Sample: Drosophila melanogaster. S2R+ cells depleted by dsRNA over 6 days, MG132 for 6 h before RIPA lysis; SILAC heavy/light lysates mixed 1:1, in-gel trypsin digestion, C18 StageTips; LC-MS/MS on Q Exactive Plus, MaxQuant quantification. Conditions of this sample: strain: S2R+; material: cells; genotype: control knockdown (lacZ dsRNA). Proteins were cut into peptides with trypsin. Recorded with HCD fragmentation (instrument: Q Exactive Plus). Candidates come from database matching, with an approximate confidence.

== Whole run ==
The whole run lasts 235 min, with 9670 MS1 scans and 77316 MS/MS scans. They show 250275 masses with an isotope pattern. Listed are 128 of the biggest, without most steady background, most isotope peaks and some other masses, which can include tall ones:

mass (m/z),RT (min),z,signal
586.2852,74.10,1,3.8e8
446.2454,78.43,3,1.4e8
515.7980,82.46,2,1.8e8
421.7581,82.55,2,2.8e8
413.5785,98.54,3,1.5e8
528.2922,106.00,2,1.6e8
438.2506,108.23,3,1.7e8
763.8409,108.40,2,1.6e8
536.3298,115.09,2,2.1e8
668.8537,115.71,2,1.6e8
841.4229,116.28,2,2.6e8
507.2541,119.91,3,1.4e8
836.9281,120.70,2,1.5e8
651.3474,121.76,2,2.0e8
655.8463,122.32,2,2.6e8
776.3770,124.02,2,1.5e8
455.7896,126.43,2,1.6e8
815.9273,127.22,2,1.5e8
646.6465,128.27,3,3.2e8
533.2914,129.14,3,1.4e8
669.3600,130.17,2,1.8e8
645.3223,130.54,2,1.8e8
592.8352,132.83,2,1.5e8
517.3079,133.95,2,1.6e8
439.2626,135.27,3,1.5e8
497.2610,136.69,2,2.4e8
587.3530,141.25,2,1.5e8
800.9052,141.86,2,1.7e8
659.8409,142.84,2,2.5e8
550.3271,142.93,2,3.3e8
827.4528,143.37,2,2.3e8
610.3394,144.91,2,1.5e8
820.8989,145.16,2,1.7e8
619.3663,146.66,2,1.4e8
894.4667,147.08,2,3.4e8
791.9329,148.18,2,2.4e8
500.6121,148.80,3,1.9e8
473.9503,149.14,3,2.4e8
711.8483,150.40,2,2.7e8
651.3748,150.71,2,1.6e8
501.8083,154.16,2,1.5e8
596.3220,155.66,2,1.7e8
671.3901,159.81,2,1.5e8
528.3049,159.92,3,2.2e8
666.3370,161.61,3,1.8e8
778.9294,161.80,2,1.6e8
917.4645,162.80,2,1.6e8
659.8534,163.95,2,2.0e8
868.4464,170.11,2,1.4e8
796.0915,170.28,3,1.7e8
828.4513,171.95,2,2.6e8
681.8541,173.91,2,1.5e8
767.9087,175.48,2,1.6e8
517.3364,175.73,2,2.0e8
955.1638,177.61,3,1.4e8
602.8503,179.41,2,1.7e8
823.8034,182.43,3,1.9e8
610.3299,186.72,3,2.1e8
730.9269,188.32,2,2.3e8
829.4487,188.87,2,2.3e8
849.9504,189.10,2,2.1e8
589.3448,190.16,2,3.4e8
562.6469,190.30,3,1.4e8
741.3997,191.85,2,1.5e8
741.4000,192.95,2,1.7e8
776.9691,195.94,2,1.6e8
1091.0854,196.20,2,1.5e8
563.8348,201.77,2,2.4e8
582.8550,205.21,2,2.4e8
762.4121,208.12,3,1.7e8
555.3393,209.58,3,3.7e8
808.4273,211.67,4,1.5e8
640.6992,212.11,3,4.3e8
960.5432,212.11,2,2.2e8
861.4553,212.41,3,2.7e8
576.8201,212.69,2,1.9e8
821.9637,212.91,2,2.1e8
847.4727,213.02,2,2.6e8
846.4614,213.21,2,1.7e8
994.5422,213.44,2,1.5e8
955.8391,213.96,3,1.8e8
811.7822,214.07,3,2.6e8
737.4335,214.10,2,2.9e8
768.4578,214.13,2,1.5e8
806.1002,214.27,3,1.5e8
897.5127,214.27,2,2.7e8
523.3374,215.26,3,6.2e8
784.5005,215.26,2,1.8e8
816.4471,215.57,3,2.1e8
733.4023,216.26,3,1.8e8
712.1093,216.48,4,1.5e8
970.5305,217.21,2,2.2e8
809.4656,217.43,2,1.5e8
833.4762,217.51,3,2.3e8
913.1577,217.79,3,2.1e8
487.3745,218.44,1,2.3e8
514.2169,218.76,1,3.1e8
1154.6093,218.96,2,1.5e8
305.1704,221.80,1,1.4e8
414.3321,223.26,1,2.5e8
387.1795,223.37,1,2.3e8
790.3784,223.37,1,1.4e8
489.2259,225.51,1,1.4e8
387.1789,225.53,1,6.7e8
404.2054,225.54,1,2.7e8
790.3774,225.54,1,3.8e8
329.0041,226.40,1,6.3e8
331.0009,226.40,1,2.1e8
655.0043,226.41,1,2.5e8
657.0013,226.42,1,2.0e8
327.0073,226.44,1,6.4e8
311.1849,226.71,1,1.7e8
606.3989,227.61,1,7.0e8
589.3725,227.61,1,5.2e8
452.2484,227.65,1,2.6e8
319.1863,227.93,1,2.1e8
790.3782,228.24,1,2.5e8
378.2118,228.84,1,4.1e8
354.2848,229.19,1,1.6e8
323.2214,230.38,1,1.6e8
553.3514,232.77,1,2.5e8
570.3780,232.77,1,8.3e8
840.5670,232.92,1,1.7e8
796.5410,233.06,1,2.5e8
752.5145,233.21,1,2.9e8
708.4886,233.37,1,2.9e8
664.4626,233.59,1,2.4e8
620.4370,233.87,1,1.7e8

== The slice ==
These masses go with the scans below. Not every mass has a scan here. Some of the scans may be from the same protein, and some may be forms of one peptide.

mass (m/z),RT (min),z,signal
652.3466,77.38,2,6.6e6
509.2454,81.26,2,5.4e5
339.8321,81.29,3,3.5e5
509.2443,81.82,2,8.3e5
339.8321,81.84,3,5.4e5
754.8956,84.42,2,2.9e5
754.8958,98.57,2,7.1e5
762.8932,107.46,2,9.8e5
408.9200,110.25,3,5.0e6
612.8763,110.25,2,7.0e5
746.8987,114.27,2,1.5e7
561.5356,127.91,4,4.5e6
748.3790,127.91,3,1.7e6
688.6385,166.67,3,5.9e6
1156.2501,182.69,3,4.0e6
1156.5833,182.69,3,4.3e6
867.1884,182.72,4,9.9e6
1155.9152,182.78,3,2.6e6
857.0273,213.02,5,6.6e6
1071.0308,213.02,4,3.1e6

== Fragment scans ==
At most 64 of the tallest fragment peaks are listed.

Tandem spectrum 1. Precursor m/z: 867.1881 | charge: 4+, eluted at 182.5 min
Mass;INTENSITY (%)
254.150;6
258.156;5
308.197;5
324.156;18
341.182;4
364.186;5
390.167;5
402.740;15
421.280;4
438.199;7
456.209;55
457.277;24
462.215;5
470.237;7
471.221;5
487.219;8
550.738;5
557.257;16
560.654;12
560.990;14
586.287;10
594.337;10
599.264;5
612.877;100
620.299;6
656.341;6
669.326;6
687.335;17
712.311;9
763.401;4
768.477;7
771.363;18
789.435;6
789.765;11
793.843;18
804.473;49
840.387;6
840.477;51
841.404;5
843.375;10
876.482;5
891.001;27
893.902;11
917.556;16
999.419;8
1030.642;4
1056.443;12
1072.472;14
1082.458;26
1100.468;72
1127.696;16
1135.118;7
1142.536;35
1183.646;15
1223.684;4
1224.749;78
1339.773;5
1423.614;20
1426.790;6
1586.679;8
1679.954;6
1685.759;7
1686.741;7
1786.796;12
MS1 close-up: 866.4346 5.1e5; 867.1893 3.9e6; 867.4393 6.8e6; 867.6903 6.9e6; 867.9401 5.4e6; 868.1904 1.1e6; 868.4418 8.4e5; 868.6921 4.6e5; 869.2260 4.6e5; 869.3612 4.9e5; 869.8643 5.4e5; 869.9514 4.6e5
Leading candidate: TRPDSVDC[Nethylmaleimide]TPPEYVTPGVSDPPILPLHPNVK 0.99
Annotated peaks:
m/z 254.150: internal-PGV
m/z 258.156: b2
m/z 308.197: internal-PPI
m/z 324.156: internal-PPE
m/z 341.182: internal-PGVS
m/z 364.186: internal-YVT
m/z 390.167: internal-PEY
m/z 402.740: y7(2+)
m/z 421.280: internal-PPIL
m/z 456.209: internal-PGVSD
m/z 457.277: y4
m/z 470.237: b4
m/z 487.219: internal-PPEY
m/z 550.738: b9(2+)
m/z 560.654: y16(3+)
m/z 560.990: y16(3+) iso1
m/z 586.287: internal-PPEYV
m/z 594.337: y5
m/z 599.264: b10(2+)
m/z 612.877: y11(2+)
m/z 656.341: b6
m/z 687.335: internal-PPEYVT
m/z 712.311: b12(2+)
m/z 771.363: b7
m/z 789.435: y22(3+)
m/z 789.765: y22(3+) iso1
m/z 793.843: b13(2+)
m/z 804.473: y7
m/z 840.477: y16(2+)
m/z 843.375: b14(2+)
m/z 891.001: y17(2+)
m/z 893.902: b15(2+)
m/z 917.556: y8
m/z 999.419: b8
m/z 1030.642: y9
m/z 1072.472: a9
m/z 1082.458: b9-H2O
m/z 1100.468: b9
m/z 1127.696: y10
m/z 1135.118: y21(2+)
m/z 1183.646: y22(2+)
m/z 1224.749: y11
m/z 1339.773: y12
m/z 1423.614: b12
m/z 1586.679: b13
m/z 1679.954: y16
m/z 1685.759: b14
m/z 1786.796: b15

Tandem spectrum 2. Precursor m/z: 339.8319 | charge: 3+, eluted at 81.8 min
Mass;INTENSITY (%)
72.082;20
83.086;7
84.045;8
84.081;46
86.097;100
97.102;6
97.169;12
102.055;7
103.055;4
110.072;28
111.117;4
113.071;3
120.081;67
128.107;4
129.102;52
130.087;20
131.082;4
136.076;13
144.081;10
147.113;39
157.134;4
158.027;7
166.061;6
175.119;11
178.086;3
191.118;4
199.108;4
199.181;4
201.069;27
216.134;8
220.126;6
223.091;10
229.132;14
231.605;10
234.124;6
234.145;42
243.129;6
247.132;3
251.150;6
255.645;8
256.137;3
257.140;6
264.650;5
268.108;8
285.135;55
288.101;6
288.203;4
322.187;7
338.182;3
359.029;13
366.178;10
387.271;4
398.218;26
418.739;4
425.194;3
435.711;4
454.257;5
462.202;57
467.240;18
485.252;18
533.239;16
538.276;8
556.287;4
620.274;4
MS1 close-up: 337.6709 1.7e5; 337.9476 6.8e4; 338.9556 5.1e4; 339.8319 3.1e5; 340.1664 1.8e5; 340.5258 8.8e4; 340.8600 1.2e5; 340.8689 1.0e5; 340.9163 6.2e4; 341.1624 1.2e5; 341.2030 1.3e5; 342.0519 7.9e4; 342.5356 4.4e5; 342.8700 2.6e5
Leading candidate: FHISAC[Nethylmaleimide]SK 0.99
Annotated peaks:
m/z 84.081: immonium K-NH3
m/z 86.097: immonium L/I
m/z 110.072: immonium H
m/z 120.081: immonium F
m/z 129.102: y1-H2O
m/z 130.087: y1-NH3
m/z 147.113: y1
m/z 216.134: y2-H2O
m/z 223.091: y3-NH3(2+)
m/z 231.605: y3(2+)
m/z 234.124: b4-H2O(2+)
m/z 234.145: y2
m/z 243.129: b4(2+)
m/z 251.150: internal-HI
m/z 257.140: a2
m/z 285.135: b2
m/z 338.182: internal-HIS
m/z 398.218: b3
m/z 435.711: y7(2+)
m/z 462.202: y3
m/z 467.240: b4-H2O
m/z 485.252: b4
m/z 533.239: y4
m/z 538.276: b5-H2O
m/z 556.287: b5
m/z 620.274: y5

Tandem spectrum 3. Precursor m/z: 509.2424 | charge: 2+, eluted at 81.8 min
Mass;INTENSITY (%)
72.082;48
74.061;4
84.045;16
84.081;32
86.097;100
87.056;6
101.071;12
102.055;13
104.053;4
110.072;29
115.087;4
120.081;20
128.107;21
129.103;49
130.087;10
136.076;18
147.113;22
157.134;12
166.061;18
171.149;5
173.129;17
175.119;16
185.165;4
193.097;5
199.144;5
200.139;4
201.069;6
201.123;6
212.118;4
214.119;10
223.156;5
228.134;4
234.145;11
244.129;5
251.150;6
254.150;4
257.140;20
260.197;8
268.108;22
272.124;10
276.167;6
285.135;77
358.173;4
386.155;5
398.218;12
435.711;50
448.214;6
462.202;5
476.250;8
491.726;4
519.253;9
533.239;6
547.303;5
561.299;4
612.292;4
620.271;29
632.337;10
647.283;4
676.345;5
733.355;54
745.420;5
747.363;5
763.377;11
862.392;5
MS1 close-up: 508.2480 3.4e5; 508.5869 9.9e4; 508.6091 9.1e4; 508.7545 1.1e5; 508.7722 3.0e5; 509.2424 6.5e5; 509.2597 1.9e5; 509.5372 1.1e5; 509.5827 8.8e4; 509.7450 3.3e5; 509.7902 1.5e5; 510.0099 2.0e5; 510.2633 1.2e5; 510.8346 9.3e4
The same neutral mass as scan 2, at another charge and at about the same time. The peaks in common include that scan's b2, b3, y1, y2, y3, y4, y5 and y7(2+).
Leading candidate: FHISAC[Nethylmaleimide]SK 0.99
Annotated peaks:
m/z 84.081: immonium K-NH3
m/z 86.097: immonium L/I
m/z 110.072: immonium H
m/z 120.081: immonium F
m/z 129.103: y1-H2O
m/z 130.087: y1-NH3
m/z 147.113: y1
m/z 173.129: internal-IS-CO
m/z 201.123: internal-IS
m/z 223.156: internal-HI-CO
m/z 234.145: y2
m/z 251.150: internal-HI
m/z 257.140: a2
m/z 285.135: b2
m/z 358.173: y6-H2O(2+)
m/z 398.218: b3
m/z 435.711: y7(2+)
m/z 462.202: y3
m/z 533.239: y4
m/z 620.271: y5
m/z 733.355: y6

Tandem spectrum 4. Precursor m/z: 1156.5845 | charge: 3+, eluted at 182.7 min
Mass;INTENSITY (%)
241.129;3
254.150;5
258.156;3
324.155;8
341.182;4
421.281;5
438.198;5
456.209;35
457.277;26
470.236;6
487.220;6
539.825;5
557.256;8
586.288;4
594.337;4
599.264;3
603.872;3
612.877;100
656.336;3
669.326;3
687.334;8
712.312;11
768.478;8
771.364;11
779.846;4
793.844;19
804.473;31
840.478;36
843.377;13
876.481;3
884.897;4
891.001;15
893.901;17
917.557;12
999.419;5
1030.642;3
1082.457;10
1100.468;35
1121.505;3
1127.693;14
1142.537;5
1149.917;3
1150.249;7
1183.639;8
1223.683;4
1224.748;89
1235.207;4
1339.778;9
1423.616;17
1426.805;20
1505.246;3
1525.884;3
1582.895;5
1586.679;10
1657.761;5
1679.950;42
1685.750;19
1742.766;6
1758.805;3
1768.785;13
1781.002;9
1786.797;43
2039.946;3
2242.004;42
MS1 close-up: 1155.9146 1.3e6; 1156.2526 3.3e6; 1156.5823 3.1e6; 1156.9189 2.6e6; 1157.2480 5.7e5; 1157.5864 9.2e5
Leading candidate: TRPDSVDC[Nethylmaleimide]TPPEYVTPGVSDPPILPLHPNVK isolated at M+2 0.99
Annotated peaks:
m/z 241.129: b2-NH3
m/z 254.150: internal-PGV
m/z 258.156: b2
m/z 324.155: internal-PPE
m/z 341.182: internal-PGVS
m/z 421.281: internal-PPIL
m/z 456.209: internal-PGVSD
m/z 457.277: y4
m/z 470.236: b4
m/z 487.220: internal-PPEY
m/z 586.288: internal-PPEYV
m/z 594.337: y5
m/z 599.264: b10(2+)
m/z 612.877: y11(2+)
m/z 656.336: b6
m/z 687.334: internal-PPEYVT
m/z 712.312: b12(2+)
m/z 771.364: b7
m/z 793.844: b13(2+)
m/z 804.473: y7
m/z 840.478: y16(2+)
m/z 843.377: b14(2+)
m/z 884.897: b15-H2O(2+)
m/z 891.001: y17(2+)
m/z 893.901: b15(2+)
m/z 917.557: y8
m/z 999.419: b8
m/z 1030.642: y9
m/z 1082.457: b9-H2O
m/z 1100.468: b9
m/z 1121.505: b20(2+)
m/z 1127.693: y10
m/z 1149.917: precursor-H2O(3+)
m/z 1150.249: precursor-NH3(3+)
m/z 1183.639: y22(2+)
m/z 1224.748: y11
m/z 1339.778: y12
m/z 1423.616: b12
m/z 1426.805: y13
m/z 1505.246: b27(2+)
m/z 1525.884: y14
m/z 1582.895: y15
m/z 1586.679: b13
m/z 1657.761: a14
m/z 1679.950: y16
m/z 1685.750: b14
m/z 1758.805: a15
m/z 1768.785: b15-H2O
m/z 1781.002: y17
m/z 1786.797: b15
m/z 2039.946: b18
m/z 2242.004: b20

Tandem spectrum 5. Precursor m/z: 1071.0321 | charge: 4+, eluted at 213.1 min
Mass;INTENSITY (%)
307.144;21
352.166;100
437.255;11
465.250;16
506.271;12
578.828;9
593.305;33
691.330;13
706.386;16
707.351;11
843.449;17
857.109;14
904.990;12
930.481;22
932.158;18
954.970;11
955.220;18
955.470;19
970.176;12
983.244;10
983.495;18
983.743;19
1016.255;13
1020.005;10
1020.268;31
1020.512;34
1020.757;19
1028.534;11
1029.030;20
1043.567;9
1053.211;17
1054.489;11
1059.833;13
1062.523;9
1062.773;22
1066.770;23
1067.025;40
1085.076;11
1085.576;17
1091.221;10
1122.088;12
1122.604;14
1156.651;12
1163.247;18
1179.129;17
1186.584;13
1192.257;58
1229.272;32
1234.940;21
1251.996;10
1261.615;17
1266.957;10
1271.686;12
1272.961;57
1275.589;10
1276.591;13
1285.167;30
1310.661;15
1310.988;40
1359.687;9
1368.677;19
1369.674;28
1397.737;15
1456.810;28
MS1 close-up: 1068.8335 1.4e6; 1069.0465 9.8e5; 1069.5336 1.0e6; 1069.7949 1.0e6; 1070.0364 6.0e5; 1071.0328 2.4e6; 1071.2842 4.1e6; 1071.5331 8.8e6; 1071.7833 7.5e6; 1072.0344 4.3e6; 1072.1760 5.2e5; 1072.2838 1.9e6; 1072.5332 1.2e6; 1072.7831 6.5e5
Leading candidate: GFFINQSTDDTFNPKPDNPSHLSHSLIDLLSHISPSFR 0.99
Annotated peaks:
m/z 352.166: b3
m/z 437.255: a4
m/z 465.250: b4
m/z 506.271: y4
m/z 578.828: y10(2+)
m/z 593.305: y5
m/z 706.386: y6
m/z 707.351: b6
m/z 843.449: y7
m/z 857.109: y23(3+)
m/z 904.990: y16(2+)
m/z 930.481: y8
m/z 932.158: y25(3+)
m/z 970.176: y26(3+)
m/z 983.244: y35(4+)
m/z 983.495: y35(4+) iso1
m/z 983.743: y35(4+) iso2
m/z 1020.005: y36(4+)
m/z 1043.567: y9
m/z 1066.770: precursor-NH3(4+)
m/z 1067.025: precursor-NH3(4+) iso1
m/z 1091.221: y29(3+)
m/z 1122.088: y20(2+)
m/z 1156.651: y10
m/z 1163.247: y31(3+)
m/z 1179.129: y21(2+)
m/z 1192.257: y32(3+)
m/z 1234.940: y33(3+)
m/z 1271.686: y11
m/z 1272.961: y34(3+)
m/z 1285.167: y23(2+)
m/z 1310.661: y35(3+)
m/z 1310.988: y35(3+) iso1
m/z 1359.687: y36(3+)
m/z 1369.674: b37(3+)
m/z 1397.737: y25(2+)

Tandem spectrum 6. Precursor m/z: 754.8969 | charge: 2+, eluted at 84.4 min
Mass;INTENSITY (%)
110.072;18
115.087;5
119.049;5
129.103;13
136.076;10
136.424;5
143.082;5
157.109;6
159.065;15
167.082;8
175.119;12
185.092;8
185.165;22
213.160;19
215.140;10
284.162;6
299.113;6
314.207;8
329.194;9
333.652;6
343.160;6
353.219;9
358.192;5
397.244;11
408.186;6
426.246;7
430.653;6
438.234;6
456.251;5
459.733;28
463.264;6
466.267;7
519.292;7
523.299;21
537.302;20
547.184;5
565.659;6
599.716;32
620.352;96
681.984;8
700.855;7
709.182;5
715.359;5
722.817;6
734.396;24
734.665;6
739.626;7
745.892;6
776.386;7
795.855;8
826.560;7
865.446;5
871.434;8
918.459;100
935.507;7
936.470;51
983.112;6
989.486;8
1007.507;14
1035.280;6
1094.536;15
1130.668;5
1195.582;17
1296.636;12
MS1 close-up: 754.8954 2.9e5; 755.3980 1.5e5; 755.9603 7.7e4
Leading candidate: VLTTSAW[Oxidation]NPPPGPR 0.90
Annotated peaks:
m/z 157.109: y1-H2O
m/z 175.119: y1
m/z 185.165: a2
m/z 213.160: b2
m/z 215.140: internal-LT
m/z 314.207: b3
m/z 329.194: y3
m/z 397.244: b4-H2O
m/z 426.246: y4
m/z 523.299: y5
m/z 620.352: y6
m/z 734.396: y7
m/z 745.892: precursor-H2O(2+)
m/z 871.434: b8-H2O
m/z 936.470: y8
m/z 1007.507: y9
m/z 1094.536: y10
m/z 1195.582: y11
m/z 1296.636: y12

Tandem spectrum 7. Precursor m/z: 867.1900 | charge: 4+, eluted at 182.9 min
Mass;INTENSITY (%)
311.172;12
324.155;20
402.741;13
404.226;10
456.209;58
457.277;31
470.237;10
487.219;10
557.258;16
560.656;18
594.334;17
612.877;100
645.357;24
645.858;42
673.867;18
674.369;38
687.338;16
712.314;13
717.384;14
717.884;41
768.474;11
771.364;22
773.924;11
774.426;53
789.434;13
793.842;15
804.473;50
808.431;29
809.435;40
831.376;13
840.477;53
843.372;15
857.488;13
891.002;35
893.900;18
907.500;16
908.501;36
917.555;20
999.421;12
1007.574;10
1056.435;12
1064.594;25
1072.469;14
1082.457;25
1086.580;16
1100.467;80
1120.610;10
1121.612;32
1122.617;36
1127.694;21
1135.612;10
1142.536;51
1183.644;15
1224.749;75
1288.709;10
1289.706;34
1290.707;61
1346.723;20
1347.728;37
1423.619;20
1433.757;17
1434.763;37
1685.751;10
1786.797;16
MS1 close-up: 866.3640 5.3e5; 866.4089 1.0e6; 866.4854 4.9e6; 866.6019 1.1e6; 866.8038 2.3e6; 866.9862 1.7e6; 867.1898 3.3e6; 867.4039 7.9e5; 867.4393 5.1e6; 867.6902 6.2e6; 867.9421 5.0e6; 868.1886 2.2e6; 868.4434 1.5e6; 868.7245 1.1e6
The same precursor as scan 1 and at about the same time. The peaks in common include that scan's y10, y11, y11(2+), y16(2+), y16(3+), y17(2+), y22(2+) and y22(3+).
Leading candidate: TRPDSVDC[Nethylmaleimide]TPPEYVTPGVSDPPILPLHPNVK 0.99
Annotated peaks:
m/z 311.172: internal-PNV
m/z 324.155: internal-PPE
m/z 402.741: y7(2+)
m/z 456.209: internal-PGVSD
m/z 457.277: y4
m/z 470.237: b4
m/z 487.219: internal-PPEY
m/z 560.656: y16(3+)
m/z 594.334: y5
m/z 612.877: y11(2+)
m/z 687.338: internal-PPEYVT
m/z 712.314: b12(2+)
m/z 771.364: b7
m/z 789.434: y22(3+)
m/z 793.842: b13(2+)
m/z 804.473: y7
m/z 840.477: y16(2+)
m/z 843.372: b14(2+)
m/z 891.002: y17(2+)
m/z 893.900: b15(2+)
m/z 917.555: y8
m/z 999.421: b8
m/z 1072.469: a9
m/z 1082.457: b9-H2O
m/z 1086.580: y20(2+)
m/z 1100.467: b9
m/z 1127.694: y10
m/z 1183.644: y22(2+)
m/z 1224.749: y11
m/z 1423.619: b12
m/z 1685.751: b14
m/z 1786.797: b15

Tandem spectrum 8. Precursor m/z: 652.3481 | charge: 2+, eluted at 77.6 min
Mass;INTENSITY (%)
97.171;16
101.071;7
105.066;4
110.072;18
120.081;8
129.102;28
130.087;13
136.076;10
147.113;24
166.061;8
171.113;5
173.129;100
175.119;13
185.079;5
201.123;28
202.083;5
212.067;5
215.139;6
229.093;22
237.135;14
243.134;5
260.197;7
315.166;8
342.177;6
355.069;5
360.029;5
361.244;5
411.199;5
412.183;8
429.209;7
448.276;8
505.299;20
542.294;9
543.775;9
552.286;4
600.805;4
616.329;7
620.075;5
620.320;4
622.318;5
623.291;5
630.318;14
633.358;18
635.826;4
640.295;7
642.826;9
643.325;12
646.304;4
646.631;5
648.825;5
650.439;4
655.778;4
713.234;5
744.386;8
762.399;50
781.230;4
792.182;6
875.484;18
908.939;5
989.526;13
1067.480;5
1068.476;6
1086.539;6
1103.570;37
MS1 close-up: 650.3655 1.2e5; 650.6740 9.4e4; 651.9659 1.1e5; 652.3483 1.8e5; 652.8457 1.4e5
Leading candidate: SINNLEQGSTIK 0.99
Annotated peaks:
m/z 101.071: immonium Q
m/z 129.102: y1-H2O
m/z 130.087: y1-NH3
m/z 147.113: y1
m/z 173.129: a2
m/z 201.123: b2
m/z 215.139: internal-TI
m/z 229.093: internal-NN
m/z 243.134: internal-LE
m/z 260.197: y2
m/z 315.166: b3
m/z 342.177: internal-INN
m/z 361.244: y3
m/z 411.199: b4-H2O
m/z 412.183: b4-NH3
m/z 429.209: b4
m/z 448.276: y4
m/z 505.299: y5
m/z 542.294: b5
m/z 543.775: y10-NH3(2+)
m/z 552.286: y10(2+)
m/z 616.329: y6-NH3
m/z 633.358: y6
m/z 744.386: y7-H2O
m/z 762.399: y7
m/z 875.484: y8
m/z 989.526: y9
m/z 1086.539: y10-NH3
m/z 1103.570: y10

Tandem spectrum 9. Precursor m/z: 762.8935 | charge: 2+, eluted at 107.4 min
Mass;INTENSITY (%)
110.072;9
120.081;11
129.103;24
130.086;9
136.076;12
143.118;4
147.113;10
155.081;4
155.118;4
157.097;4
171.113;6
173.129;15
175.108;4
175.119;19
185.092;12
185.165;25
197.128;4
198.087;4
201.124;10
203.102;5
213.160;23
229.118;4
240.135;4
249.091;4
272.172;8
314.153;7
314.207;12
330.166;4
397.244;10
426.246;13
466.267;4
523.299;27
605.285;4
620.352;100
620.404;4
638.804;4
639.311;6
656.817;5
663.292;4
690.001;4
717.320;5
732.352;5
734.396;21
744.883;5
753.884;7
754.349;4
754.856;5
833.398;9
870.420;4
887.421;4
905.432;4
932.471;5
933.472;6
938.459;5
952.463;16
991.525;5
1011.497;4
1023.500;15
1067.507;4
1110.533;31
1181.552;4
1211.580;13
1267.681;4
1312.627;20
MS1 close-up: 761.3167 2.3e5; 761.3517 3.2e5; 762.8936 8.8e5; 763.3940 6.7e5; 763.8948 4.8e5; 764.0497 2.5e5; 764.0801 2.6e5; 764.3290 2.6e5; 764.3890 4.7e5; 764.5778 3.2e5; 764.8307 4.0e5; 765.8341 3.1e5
Against scan 6, this peptide measures about 15.99 Da heavier. Recurring here: scan 6's b2, b3, y1, y4, y5, y6 and y7. Moved by the same mass: that scan's y8 to 952.463, y9 to 1023.500, y10 to 1110.533, y11 to 1211.580, y12 to 1312.627.
Leading candidate: VLTTSAW[Dioxidation]NPPPGPR 0.90
Annotated peaks:
m/z 155.081: internal-PG
m/z 175.108: internal-TT-CO
m/z 175.119: y1
m/z 185.092: internal-TT-H2O
m/z 185.165: a2
m/z 203.102: internal-TT
m/z 213.160: b2
m/z 272.172: y2
m/z 314.207: b3
m/z 397.244: b4-H2O
m/z 426.246: y4
m/z 523.299: y5
m/z 620.352: y6
m/z 656.817: y12(2+)
m/z 734.396: y7
m/z 753.884: precursor-H2O(2+)
m/z 887.421: b8-H2O
m/z 905.432: b8
m/z 952.463: y8
m/z 1023.500: y9
m/z 1110.533: y10
m/z 1211.580: y11
m/z 1312.627: y12

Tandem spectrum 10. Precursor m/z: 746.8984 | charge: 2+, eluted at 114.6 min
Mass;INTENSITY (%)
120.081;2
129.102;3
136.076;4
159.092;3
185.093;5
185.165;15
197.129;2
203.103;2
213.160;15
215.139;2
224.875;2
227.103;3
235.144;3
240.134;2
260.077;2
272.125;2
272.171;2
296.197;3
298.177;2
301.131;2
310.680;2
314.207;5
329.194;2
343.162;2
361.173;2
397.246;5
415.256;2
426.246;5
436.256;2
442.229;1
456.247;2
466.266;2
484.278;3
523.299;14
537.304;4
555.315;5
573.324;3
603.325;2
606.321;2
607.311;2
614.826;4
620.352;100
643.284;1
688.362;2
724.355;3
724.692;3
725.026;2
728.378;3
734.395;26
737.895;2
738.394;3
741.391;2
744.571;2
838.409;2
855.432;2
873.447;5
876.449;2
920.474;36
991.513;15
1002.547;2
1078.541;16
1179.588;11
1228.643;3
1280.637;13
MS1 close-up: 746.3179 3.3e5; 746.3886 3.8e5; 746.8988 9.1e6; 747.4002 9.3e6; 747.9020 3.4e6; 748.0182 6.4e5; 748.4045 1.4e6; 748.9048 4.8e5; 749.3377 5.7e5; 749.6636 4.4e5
Against scan 6, the neutral mass is about 16.00 Da lighter. Recurring here: that scan's b2, b3, y3, y4, y5, y6 and y7. Moved by the same mass: scan 6's y8 to 920.474, y9 to 991.513, y10 to 1078.541, y11 to 1179.588, y12 to 1280.637.
Leading candidate: VLTTSAWNPPPGPR 0.99
Annotated peaks:
m/z 159.092: immonium W
m/z 185.093: internal-TT-H2O
m/z 185.165: a2
m/z 197.129: internal-LT-H2O
m/z 203.103: internal-TT
m/z 213.160: b2
m/z 215.139: internal-LT
m/z 272.171: y2
m/z 296.197: b3-H2O
m/z 301.131: internal-WN
m/z 314.207: b3
m/z 329.194: y3
m/z 361.173: internal-TTSA
m/z 397.246: b4-H2O
m/z 415.256: b4
m/z 426.246: y4
m/z 484.278: b5-H2O
m/z 523.299: y5
m/z 555.315: b6-H2O
m/z 573.324: b6
m/z 603.325: y6-NH3
m/z 620.352: y6
m/z 688.362: y13-H2O(2+)
m/z 734.395: y7
m/z 737.895: precursor-H2O(2+)
m/z 741.391: b7-H2O
m/z 855.432: b8-H2O
m/z 873.447: b8
m/z 920.474: y8
m/z 991.513: y9
m/z 1078.541: y10
m/z 1179.588: y11
m/z 1280.637: y12

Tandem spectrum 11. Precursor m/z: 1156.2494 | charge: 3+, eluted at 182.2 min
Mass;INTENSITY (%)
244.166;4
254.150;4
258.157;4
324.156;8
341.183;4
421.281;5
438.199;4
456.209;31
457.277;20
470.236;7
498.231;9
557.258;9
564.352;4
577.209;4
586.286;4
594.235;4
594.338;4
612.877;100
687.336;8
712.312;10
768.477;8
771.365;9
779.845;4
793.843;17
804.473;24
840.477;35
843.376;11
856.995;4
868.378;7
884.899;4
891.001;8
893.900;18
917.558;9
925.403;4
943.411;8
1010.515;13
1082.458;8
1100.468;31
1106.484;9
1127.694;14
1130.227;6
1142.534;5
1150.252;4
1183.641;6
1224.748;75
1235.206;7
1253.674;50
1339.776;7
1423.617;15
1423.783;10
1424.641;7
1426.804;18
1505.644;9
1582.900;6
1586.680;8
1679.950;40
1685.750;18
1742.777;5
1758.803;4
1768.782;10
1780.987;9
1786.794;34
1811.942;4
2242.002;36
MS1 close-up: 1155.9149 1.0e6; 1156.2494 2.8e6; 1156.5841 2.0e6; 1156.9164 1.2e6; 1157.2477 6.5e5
Leading candidate: TRPDSVDC[Nethylmaleimide]TPPEYVTPGVSDPPILPLHPNVK isolated at M+1 0.99
Annotated peaks:
m/z 254.150: internal-PGV
m/z 258.157: b2
m/z 324.156: internal-PPE
m/z 341.183: internal-PGVS
m/z 421.281: internal-PPIL
m/z 456.209: internal-PGVSD
m/z 457.277: y4
m/z 470.236: b4
m/z 564.352: y10(2+)
m/z 586.286: internal-PPEYV
m/z 594.338: y5
m/z 612.877: y11(2+)
m/z 687.336: internal-PPEYVT
m/z 712.312: b12(2+)
m/z 771.365: b7
m/z 793.843: b13(2+)
m/z 804.473: y7
m/z 840.477: y16(2+)
m/z 843.376: b14(2+)
m/z 884.899: b15-H2O(2+)
m/z 891.001: y17(2+)
m/z 893.900: b15(2+)
m/z 917.558: y8
m/z 1082.458: b9-H2O
m/z 1100.468: b9
m/z 1127.694: y10
m/z 1150.252: precursor-NH3(3+)
m/z 1183.641: y22(2+)
m/z 1224.748: y11
m/z 1339.776: y12
m/z 1423.617: b12
m/z 1426.804: y13
m/z 1582.900: y15
m/z 1586.680: b13
m/z 1679.950: y16
m/z 1685.750: b14
m/z 1758.803: a15
m/z 1768.782: b15-H2O
m/z 1780.987: y17
m/z 1786.794: b15
m/z 2242.002: b20

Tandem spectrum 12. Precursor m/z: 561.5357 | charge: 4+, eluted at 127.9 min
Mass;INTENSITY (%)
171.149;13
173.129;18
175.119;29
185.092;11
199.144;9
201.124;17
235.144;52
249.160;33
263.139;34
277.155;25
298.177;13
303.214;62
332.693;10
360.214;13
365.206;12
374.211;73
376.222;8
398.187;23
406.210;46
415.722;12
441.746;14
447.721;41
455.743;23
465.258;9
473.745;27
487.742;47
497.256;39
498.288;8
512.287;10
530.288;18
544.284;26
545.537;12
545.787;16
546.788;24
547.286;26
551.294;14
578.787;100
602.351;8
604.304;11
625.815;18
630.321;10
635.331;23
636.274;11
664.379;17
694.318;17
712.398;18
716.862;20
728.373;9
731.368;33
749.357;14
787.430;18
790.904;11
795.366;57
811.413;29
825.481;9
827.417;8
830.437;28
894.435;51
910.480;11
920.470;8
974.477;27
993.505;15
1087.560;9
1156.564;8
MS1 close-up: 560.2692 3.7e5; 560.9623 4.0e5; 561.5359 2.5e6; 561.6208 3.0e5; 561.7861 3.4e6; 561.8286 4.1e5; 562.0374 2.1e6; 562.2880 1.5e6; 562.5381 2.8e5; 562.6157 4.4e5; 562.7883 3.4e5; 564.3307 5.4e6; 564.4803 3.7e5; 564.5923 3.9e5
Leading candidate: KLHGDLM[Oxidation]YLYVVTM[Oxidation]EDKR 0.99
Annotated peaks:
m/z 171.149: internal-VV-CO
m/z 173.129: internal-VT-CO
m/z 175.119: y1
m/z 199.144: internal-VV
m/z 201.124: internal-VT
m/z 235.144: internal-YV-CO
m/z 249.160: internal-YL-CO
m/z 263.139: internal-YV
m/z 277.155: internal-YL
m/z 303.214: y2
m/z 332.693: b6(2+)
m/z 376.222: internal-LYV
m/z 398.187: y6(2+)
m/z 406.210: b7(2+)
m/z 415.722: y7-CH4SO(2+)
m/z 447.721: y7(2+)
m/z 465.258: y8-CH4SO(2+)
m/z 487.742: b8(2+)
m/z 497.256: y8(2+)
m/z 544.284: b9(2+)
m/z 545.537: precursor-CH4SO(4+)
m/z 545.787: precursor-CH4SO(4+) iso1
m/z 546.788: y9-CH4SO(2+)
m/z 547.286: y4
m/z 551.294: b5
m/z 578.787: y9(2+)
m/z 625.815: b10(2+)
m/z 630.321: y5-CH4SO
m/z 635.331: y10(2+)
m/z 664.379: b6
m/z 694.318: y5
m/z 716.862: y11(2+)
m/z 731.368: y6-CH4SO
m/z 795.366: y6
m/z 811.413: b7
m/z 830.437: y7-CH4SO
m/z 894.435: y7
m/z 910.480: b8-CH4SO
m/z 974.477: b8
m/z 993.505: y8
m/z 1087.560: b9
m/z 1156.564: y9

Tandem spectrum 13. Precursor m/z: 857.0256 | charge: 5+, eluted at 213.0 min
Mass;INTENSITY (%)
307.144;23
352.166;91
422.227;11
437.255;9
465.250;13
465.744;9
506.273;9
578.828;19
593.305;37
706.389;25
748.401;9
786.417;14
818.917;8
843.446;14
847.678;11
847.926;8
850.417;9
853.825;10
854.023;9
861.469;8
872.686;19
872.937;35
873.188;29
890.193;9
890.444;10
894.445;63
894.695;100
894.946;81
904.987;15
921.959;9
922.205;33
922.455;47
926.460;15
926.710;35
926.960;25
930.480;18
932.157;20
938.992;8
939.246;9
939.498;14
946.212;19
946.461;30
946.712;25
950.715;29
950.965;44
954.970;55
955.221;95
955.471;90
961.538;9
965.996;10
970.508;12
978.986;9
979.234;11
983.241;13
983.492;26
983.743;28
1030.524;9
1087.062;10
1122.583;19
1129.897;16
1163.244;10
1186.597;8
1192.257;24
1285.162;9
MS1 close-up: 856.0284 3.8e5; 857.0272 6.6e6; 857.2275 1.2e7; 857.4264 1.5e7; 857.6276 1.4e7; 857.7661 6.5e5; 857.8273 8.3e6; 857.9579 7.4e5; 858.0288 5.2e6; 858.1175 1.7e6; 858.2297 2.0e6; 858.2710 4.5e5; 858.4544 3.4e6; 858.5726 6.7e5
Same neutral mass as scan 5, in a different charge state and at about the same time. The peaks in common include scan 5's y7, y8, y10(2+), y16(2+), y23(2+), y25(3+), y31(3+) and y32(3+).
Leading candidate: GFFINQSTDDTFNPKPDNPSHLSHSLIDLLSHISPSFR 0.90
Annotated peaks:
m/z 352.166: b3
m/z 422.227: y7(2+)
m/z 437.255: a4
m/z 465.250: b4
m/z 465.744: y8(2+)
m/z 506.273: y4
m/z 578.828: y10(2+)
m/z 593.305: y5
m/z 706.389: y6
m/z 748.401: y20(3+)
m/z 786.417: y21(3+)
m/z 843.446: y7
m/z 861.469: y15(2+)
m/z 904.987: y16(2+)
m/z 930.480: y8
m/z 932.157: y25(3+)
m/z 961.538: y17(2+)
m/z 1163.244: y31(3+)
m/z 1192.257: y32(3+)
m/z 1285.162: y23(2+)

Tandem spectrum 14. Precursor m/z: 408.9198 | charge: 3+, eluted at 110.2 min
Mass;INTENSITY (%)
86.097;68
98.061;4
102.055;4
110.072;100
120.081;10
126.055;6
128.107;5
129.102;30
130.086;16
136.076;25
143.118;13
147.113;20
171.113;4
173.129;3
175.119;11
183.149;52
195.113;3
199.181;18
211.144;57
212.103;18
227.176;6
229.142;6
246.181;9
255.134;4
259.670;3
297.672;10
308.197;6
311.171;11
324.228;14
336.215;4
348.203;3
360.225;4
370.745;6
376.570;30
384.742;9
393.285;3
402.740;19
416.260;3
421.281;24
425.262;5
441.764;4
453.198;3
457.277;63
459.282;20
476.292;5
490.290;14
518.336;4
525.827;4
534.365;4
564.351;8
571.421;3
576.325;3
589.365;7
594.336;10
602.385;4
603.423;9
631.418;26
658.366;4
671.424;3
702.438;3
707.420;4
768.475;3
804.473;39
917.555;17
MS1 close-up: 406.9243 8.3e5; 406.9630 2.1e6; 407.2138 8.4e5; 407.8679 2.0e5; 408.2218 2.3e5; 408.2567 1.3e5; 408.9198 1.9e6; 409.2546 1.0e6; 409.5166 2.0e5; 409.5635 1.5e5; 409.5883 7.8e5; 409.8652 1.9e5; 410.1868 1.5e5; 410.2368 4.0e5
Compared with scan 1, the neutral mass is about 2240.99 Da lighter. The peaks in common include that scan's y4, y5, y7, y7(2+) and y8.
Leading candidate: PPILPLHPNVK 0.99
Annotated peaks:
m/z 86.097: immonium L/I
m/z 110.072: immonium H
m/z 129.102: y1-H2O
m/z 130.086: y1-NH3
m/z 147.113: y1
m/z 183.149: internal-PI-CO
m/z 195.113: b2
m/z 199.181: internal-IL-CO
m/z 211.144: internal-PI
m/z 212.103: internal-PN
m/z 227.176: internal-IL
m/z 229.142: y4(2+)
m/z 246.181: y2
m/z 297.672: y5(2+)
m/z 308.197: b3
m/z 311.171: internal-PNV
m/z 324.228: internal-PIL
m/z 348.203: internal-PLH
m/z 360.225: y3
m/z 376.570: y10(3+)
m/z 384.742: b7(2+)
m/z 393.285: a4
m/z 402.740: y7(2+)
m/z 421.281: b4
m/z 457.277: y4
m/z 459.282: y8(2+)
m/z 490.290: b9(2+)
m/z 518.336: b5
m/z 534.365: internal-PILPL
m/z 564.351: y10(2+)
m/z 594.336: y5
m/z 603.423: a6
m/z 631.418: b6
m/z 658.366: internal-PLHPNV
m/z 671.424: internal-PILPLH
m/z 707.420: y6
m/z 768.475: b7
m/z 804.473: y7
m/z 917.555: y8

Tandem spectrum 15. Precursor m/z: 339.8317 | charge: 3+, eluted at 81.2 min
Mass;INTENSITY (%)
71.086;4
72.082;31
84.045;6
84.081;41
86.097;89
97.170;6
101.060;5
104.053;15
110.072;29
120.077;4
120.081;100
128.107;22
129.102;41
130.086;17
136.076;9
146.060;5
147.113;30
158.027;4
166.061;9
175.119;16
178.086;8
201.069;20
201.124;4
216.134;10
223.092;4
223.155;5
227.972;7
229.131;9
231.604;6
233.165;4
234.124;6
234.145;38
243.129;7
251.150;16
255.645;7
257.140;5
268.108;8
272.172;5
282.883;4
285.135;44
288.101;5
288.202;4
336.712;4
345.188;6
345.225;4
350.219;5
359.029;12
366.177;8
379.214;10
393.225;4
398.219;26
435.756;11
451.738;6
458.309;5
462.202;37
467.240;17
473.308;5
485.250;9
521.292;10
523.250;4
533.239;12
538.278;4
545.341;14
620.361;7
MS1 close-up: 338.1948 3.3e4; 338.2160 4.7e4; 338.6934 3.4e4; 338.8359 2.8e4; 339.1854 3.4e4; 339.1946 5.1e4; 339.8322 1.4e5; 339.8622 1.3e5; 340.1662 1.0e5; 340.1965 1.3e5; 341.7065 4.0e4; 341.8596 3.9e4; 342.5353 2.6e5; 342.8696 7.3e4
Same precursor as scan 2. The peaks in common include scan 2's b3, b4, b4(2+), y1, y2, y3, y3(2+) and y4.
Leading candidate: FHISAC[Nethylmaleimide]SK 0.99
Annotated peaks:
m/z 84.081: immonium K-NH3
m/z 86.097: immonium L/I
m/z 110.072: immonium H
m/z 120.081: immonium F
m/z 129.102: y1-H2O
m/z 130.086: y1-NH3
m/z 147.113: y1
m/z 201.124: internal-IS
m/z 216.134: y2-H2O
m/z 223.092: y3-NH3(2+)
m/z 223.155: internal-HI-CO
m/z 231.604: y3(2+)
m/z 234.124: b4-H2O(2+)
m/z 234.145: y2
m/z 243.129: b4(2+)
m/z 251.150: internal-HI
m/z 257.140: a2
m/z 285.135: b2
m/z 398.219: b3
m/z 462.202: y3
m/z 467.240: b4-H2O
m/z 485.250: b4
m/z 533.239: y4
m/z 538.278: b5-H2O

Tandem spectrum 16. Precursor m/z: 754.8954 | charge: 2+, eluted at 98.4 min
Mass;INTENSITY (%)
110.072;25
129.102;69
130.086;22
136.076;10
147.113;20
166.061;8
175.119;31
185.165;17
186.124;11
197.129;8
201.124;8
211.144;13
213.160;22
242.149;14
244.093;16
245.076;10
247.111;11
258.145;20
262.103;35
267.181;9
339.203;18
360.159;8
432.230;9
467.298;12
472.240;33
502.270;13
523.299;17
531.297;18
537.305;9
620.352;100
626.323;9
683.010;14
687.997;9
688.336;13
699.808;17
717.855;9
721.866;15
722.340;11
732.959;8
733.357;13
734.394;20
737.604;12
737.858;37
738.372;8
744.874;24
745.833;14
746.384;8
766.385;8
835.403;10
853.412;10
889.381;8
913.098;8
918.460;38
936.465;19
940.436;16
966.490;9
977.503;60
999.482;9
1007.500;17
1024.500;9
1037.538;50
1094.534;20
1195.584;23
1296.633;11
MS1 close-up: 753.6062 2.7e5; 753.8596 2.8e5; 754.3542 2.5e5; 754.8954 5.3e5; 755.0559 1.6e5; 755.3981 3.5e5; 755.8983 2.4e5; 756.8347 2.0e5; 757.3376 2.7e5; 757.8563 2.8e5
Same precursor as scan 6, but 14 min later. The peaks in common include scan 6's y5, y6, y7, y8, y9, y10, y11 and y12.
Leading candidate: VLTTSAW[Oxidation]NPPPGPR 0.90
Annotated peaks:
m/z 175.119: y1
m/z 185.165: a2
m/z 213.160: b2
m/z 523.299: y5
m/z 620.352: y6
m/z 734.394: y7
m/z 746.384: precursor-NH3(2+)
m/z 936.465: y8
m/z 1007.500: y9
m/z 1094.534: y10
m/z 1195.584: y11
m/z 1296.633: y12

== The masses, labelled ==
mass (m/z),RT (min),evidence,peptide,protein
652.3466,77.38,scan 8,SINNLEQGSTIK,clu
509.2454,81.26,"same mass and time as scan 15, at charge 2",FHISAC[Nethylmaleimide]SK,clu
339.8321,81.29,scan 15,FHISAC[Nethylmaleimide]SK,clu
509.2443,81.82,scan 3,FHISAC[Nethylmaleimide]SK,clu
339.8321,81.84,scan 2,FHISAC[Nethylmaleimide]SK,clu
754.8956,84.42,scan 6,VLTTSAW[Oxidation]NPPPGPR,clu
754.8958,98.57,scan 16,VLTTSAW[Oxidation]NPPPGPR,clu
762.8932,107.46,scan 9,VLTTSAW[Dioxidation]NPPPGPR,clu
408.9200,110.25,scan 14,PPILPLHPNVK,clu
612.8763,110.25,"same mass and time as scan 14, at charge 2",PPILPLHPNVK,clu
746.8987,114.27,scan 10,VLTTSAWNPPPGPR,clu
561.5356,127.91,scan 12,KLHGDLM[Oxidation]YLYVVTM[Oxidation]EDKR,clu
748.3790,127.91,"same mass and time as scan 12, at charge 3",KLHGDLM[Oxidation]YLYVVTM[Oxidation]EDKR,clu
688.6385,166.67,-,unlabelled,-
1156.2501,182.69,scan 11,TRPDSVDC[Nethylmaleimide]TPPEYVTPGVSDPPILPLHPNVK isolated at M+1,clu
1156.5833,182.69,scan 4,TRPDSVDC[Nethylmaleimide]TPPEYVTPGVSDPPILPLHPNVK isolated at M+2,clu
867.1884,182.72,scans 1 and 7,TRPDSVDC[Nethylmaleimide]TPPEYVTPGVSDPPILPLHPNVK,clu
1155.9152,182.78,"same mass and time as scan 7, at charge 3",TRPDSVDC[Nethylmaleimide]TPPEYVTPGVSDPPILPLHPNVK,clu
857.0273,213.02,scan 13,GFFINQSTDDTFNPKPDNPSHLSHSLIDLLSHISPSFR,clu
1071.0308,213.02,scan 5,GFFINQSTDDTFNPKPDNPSHLSHSLIDLLSHISPSFR,clu

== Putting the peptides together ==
- Scans 1, 2, 3, 4, 5, 6, 7, 8, 9, 10, 11, 12, 13, 14, 15 and 16: 7 peptides of Protein clueless (clu, A1ZAB5). These scans cover residues 199-210, 266-296 and 306-383 of its 1448 residues.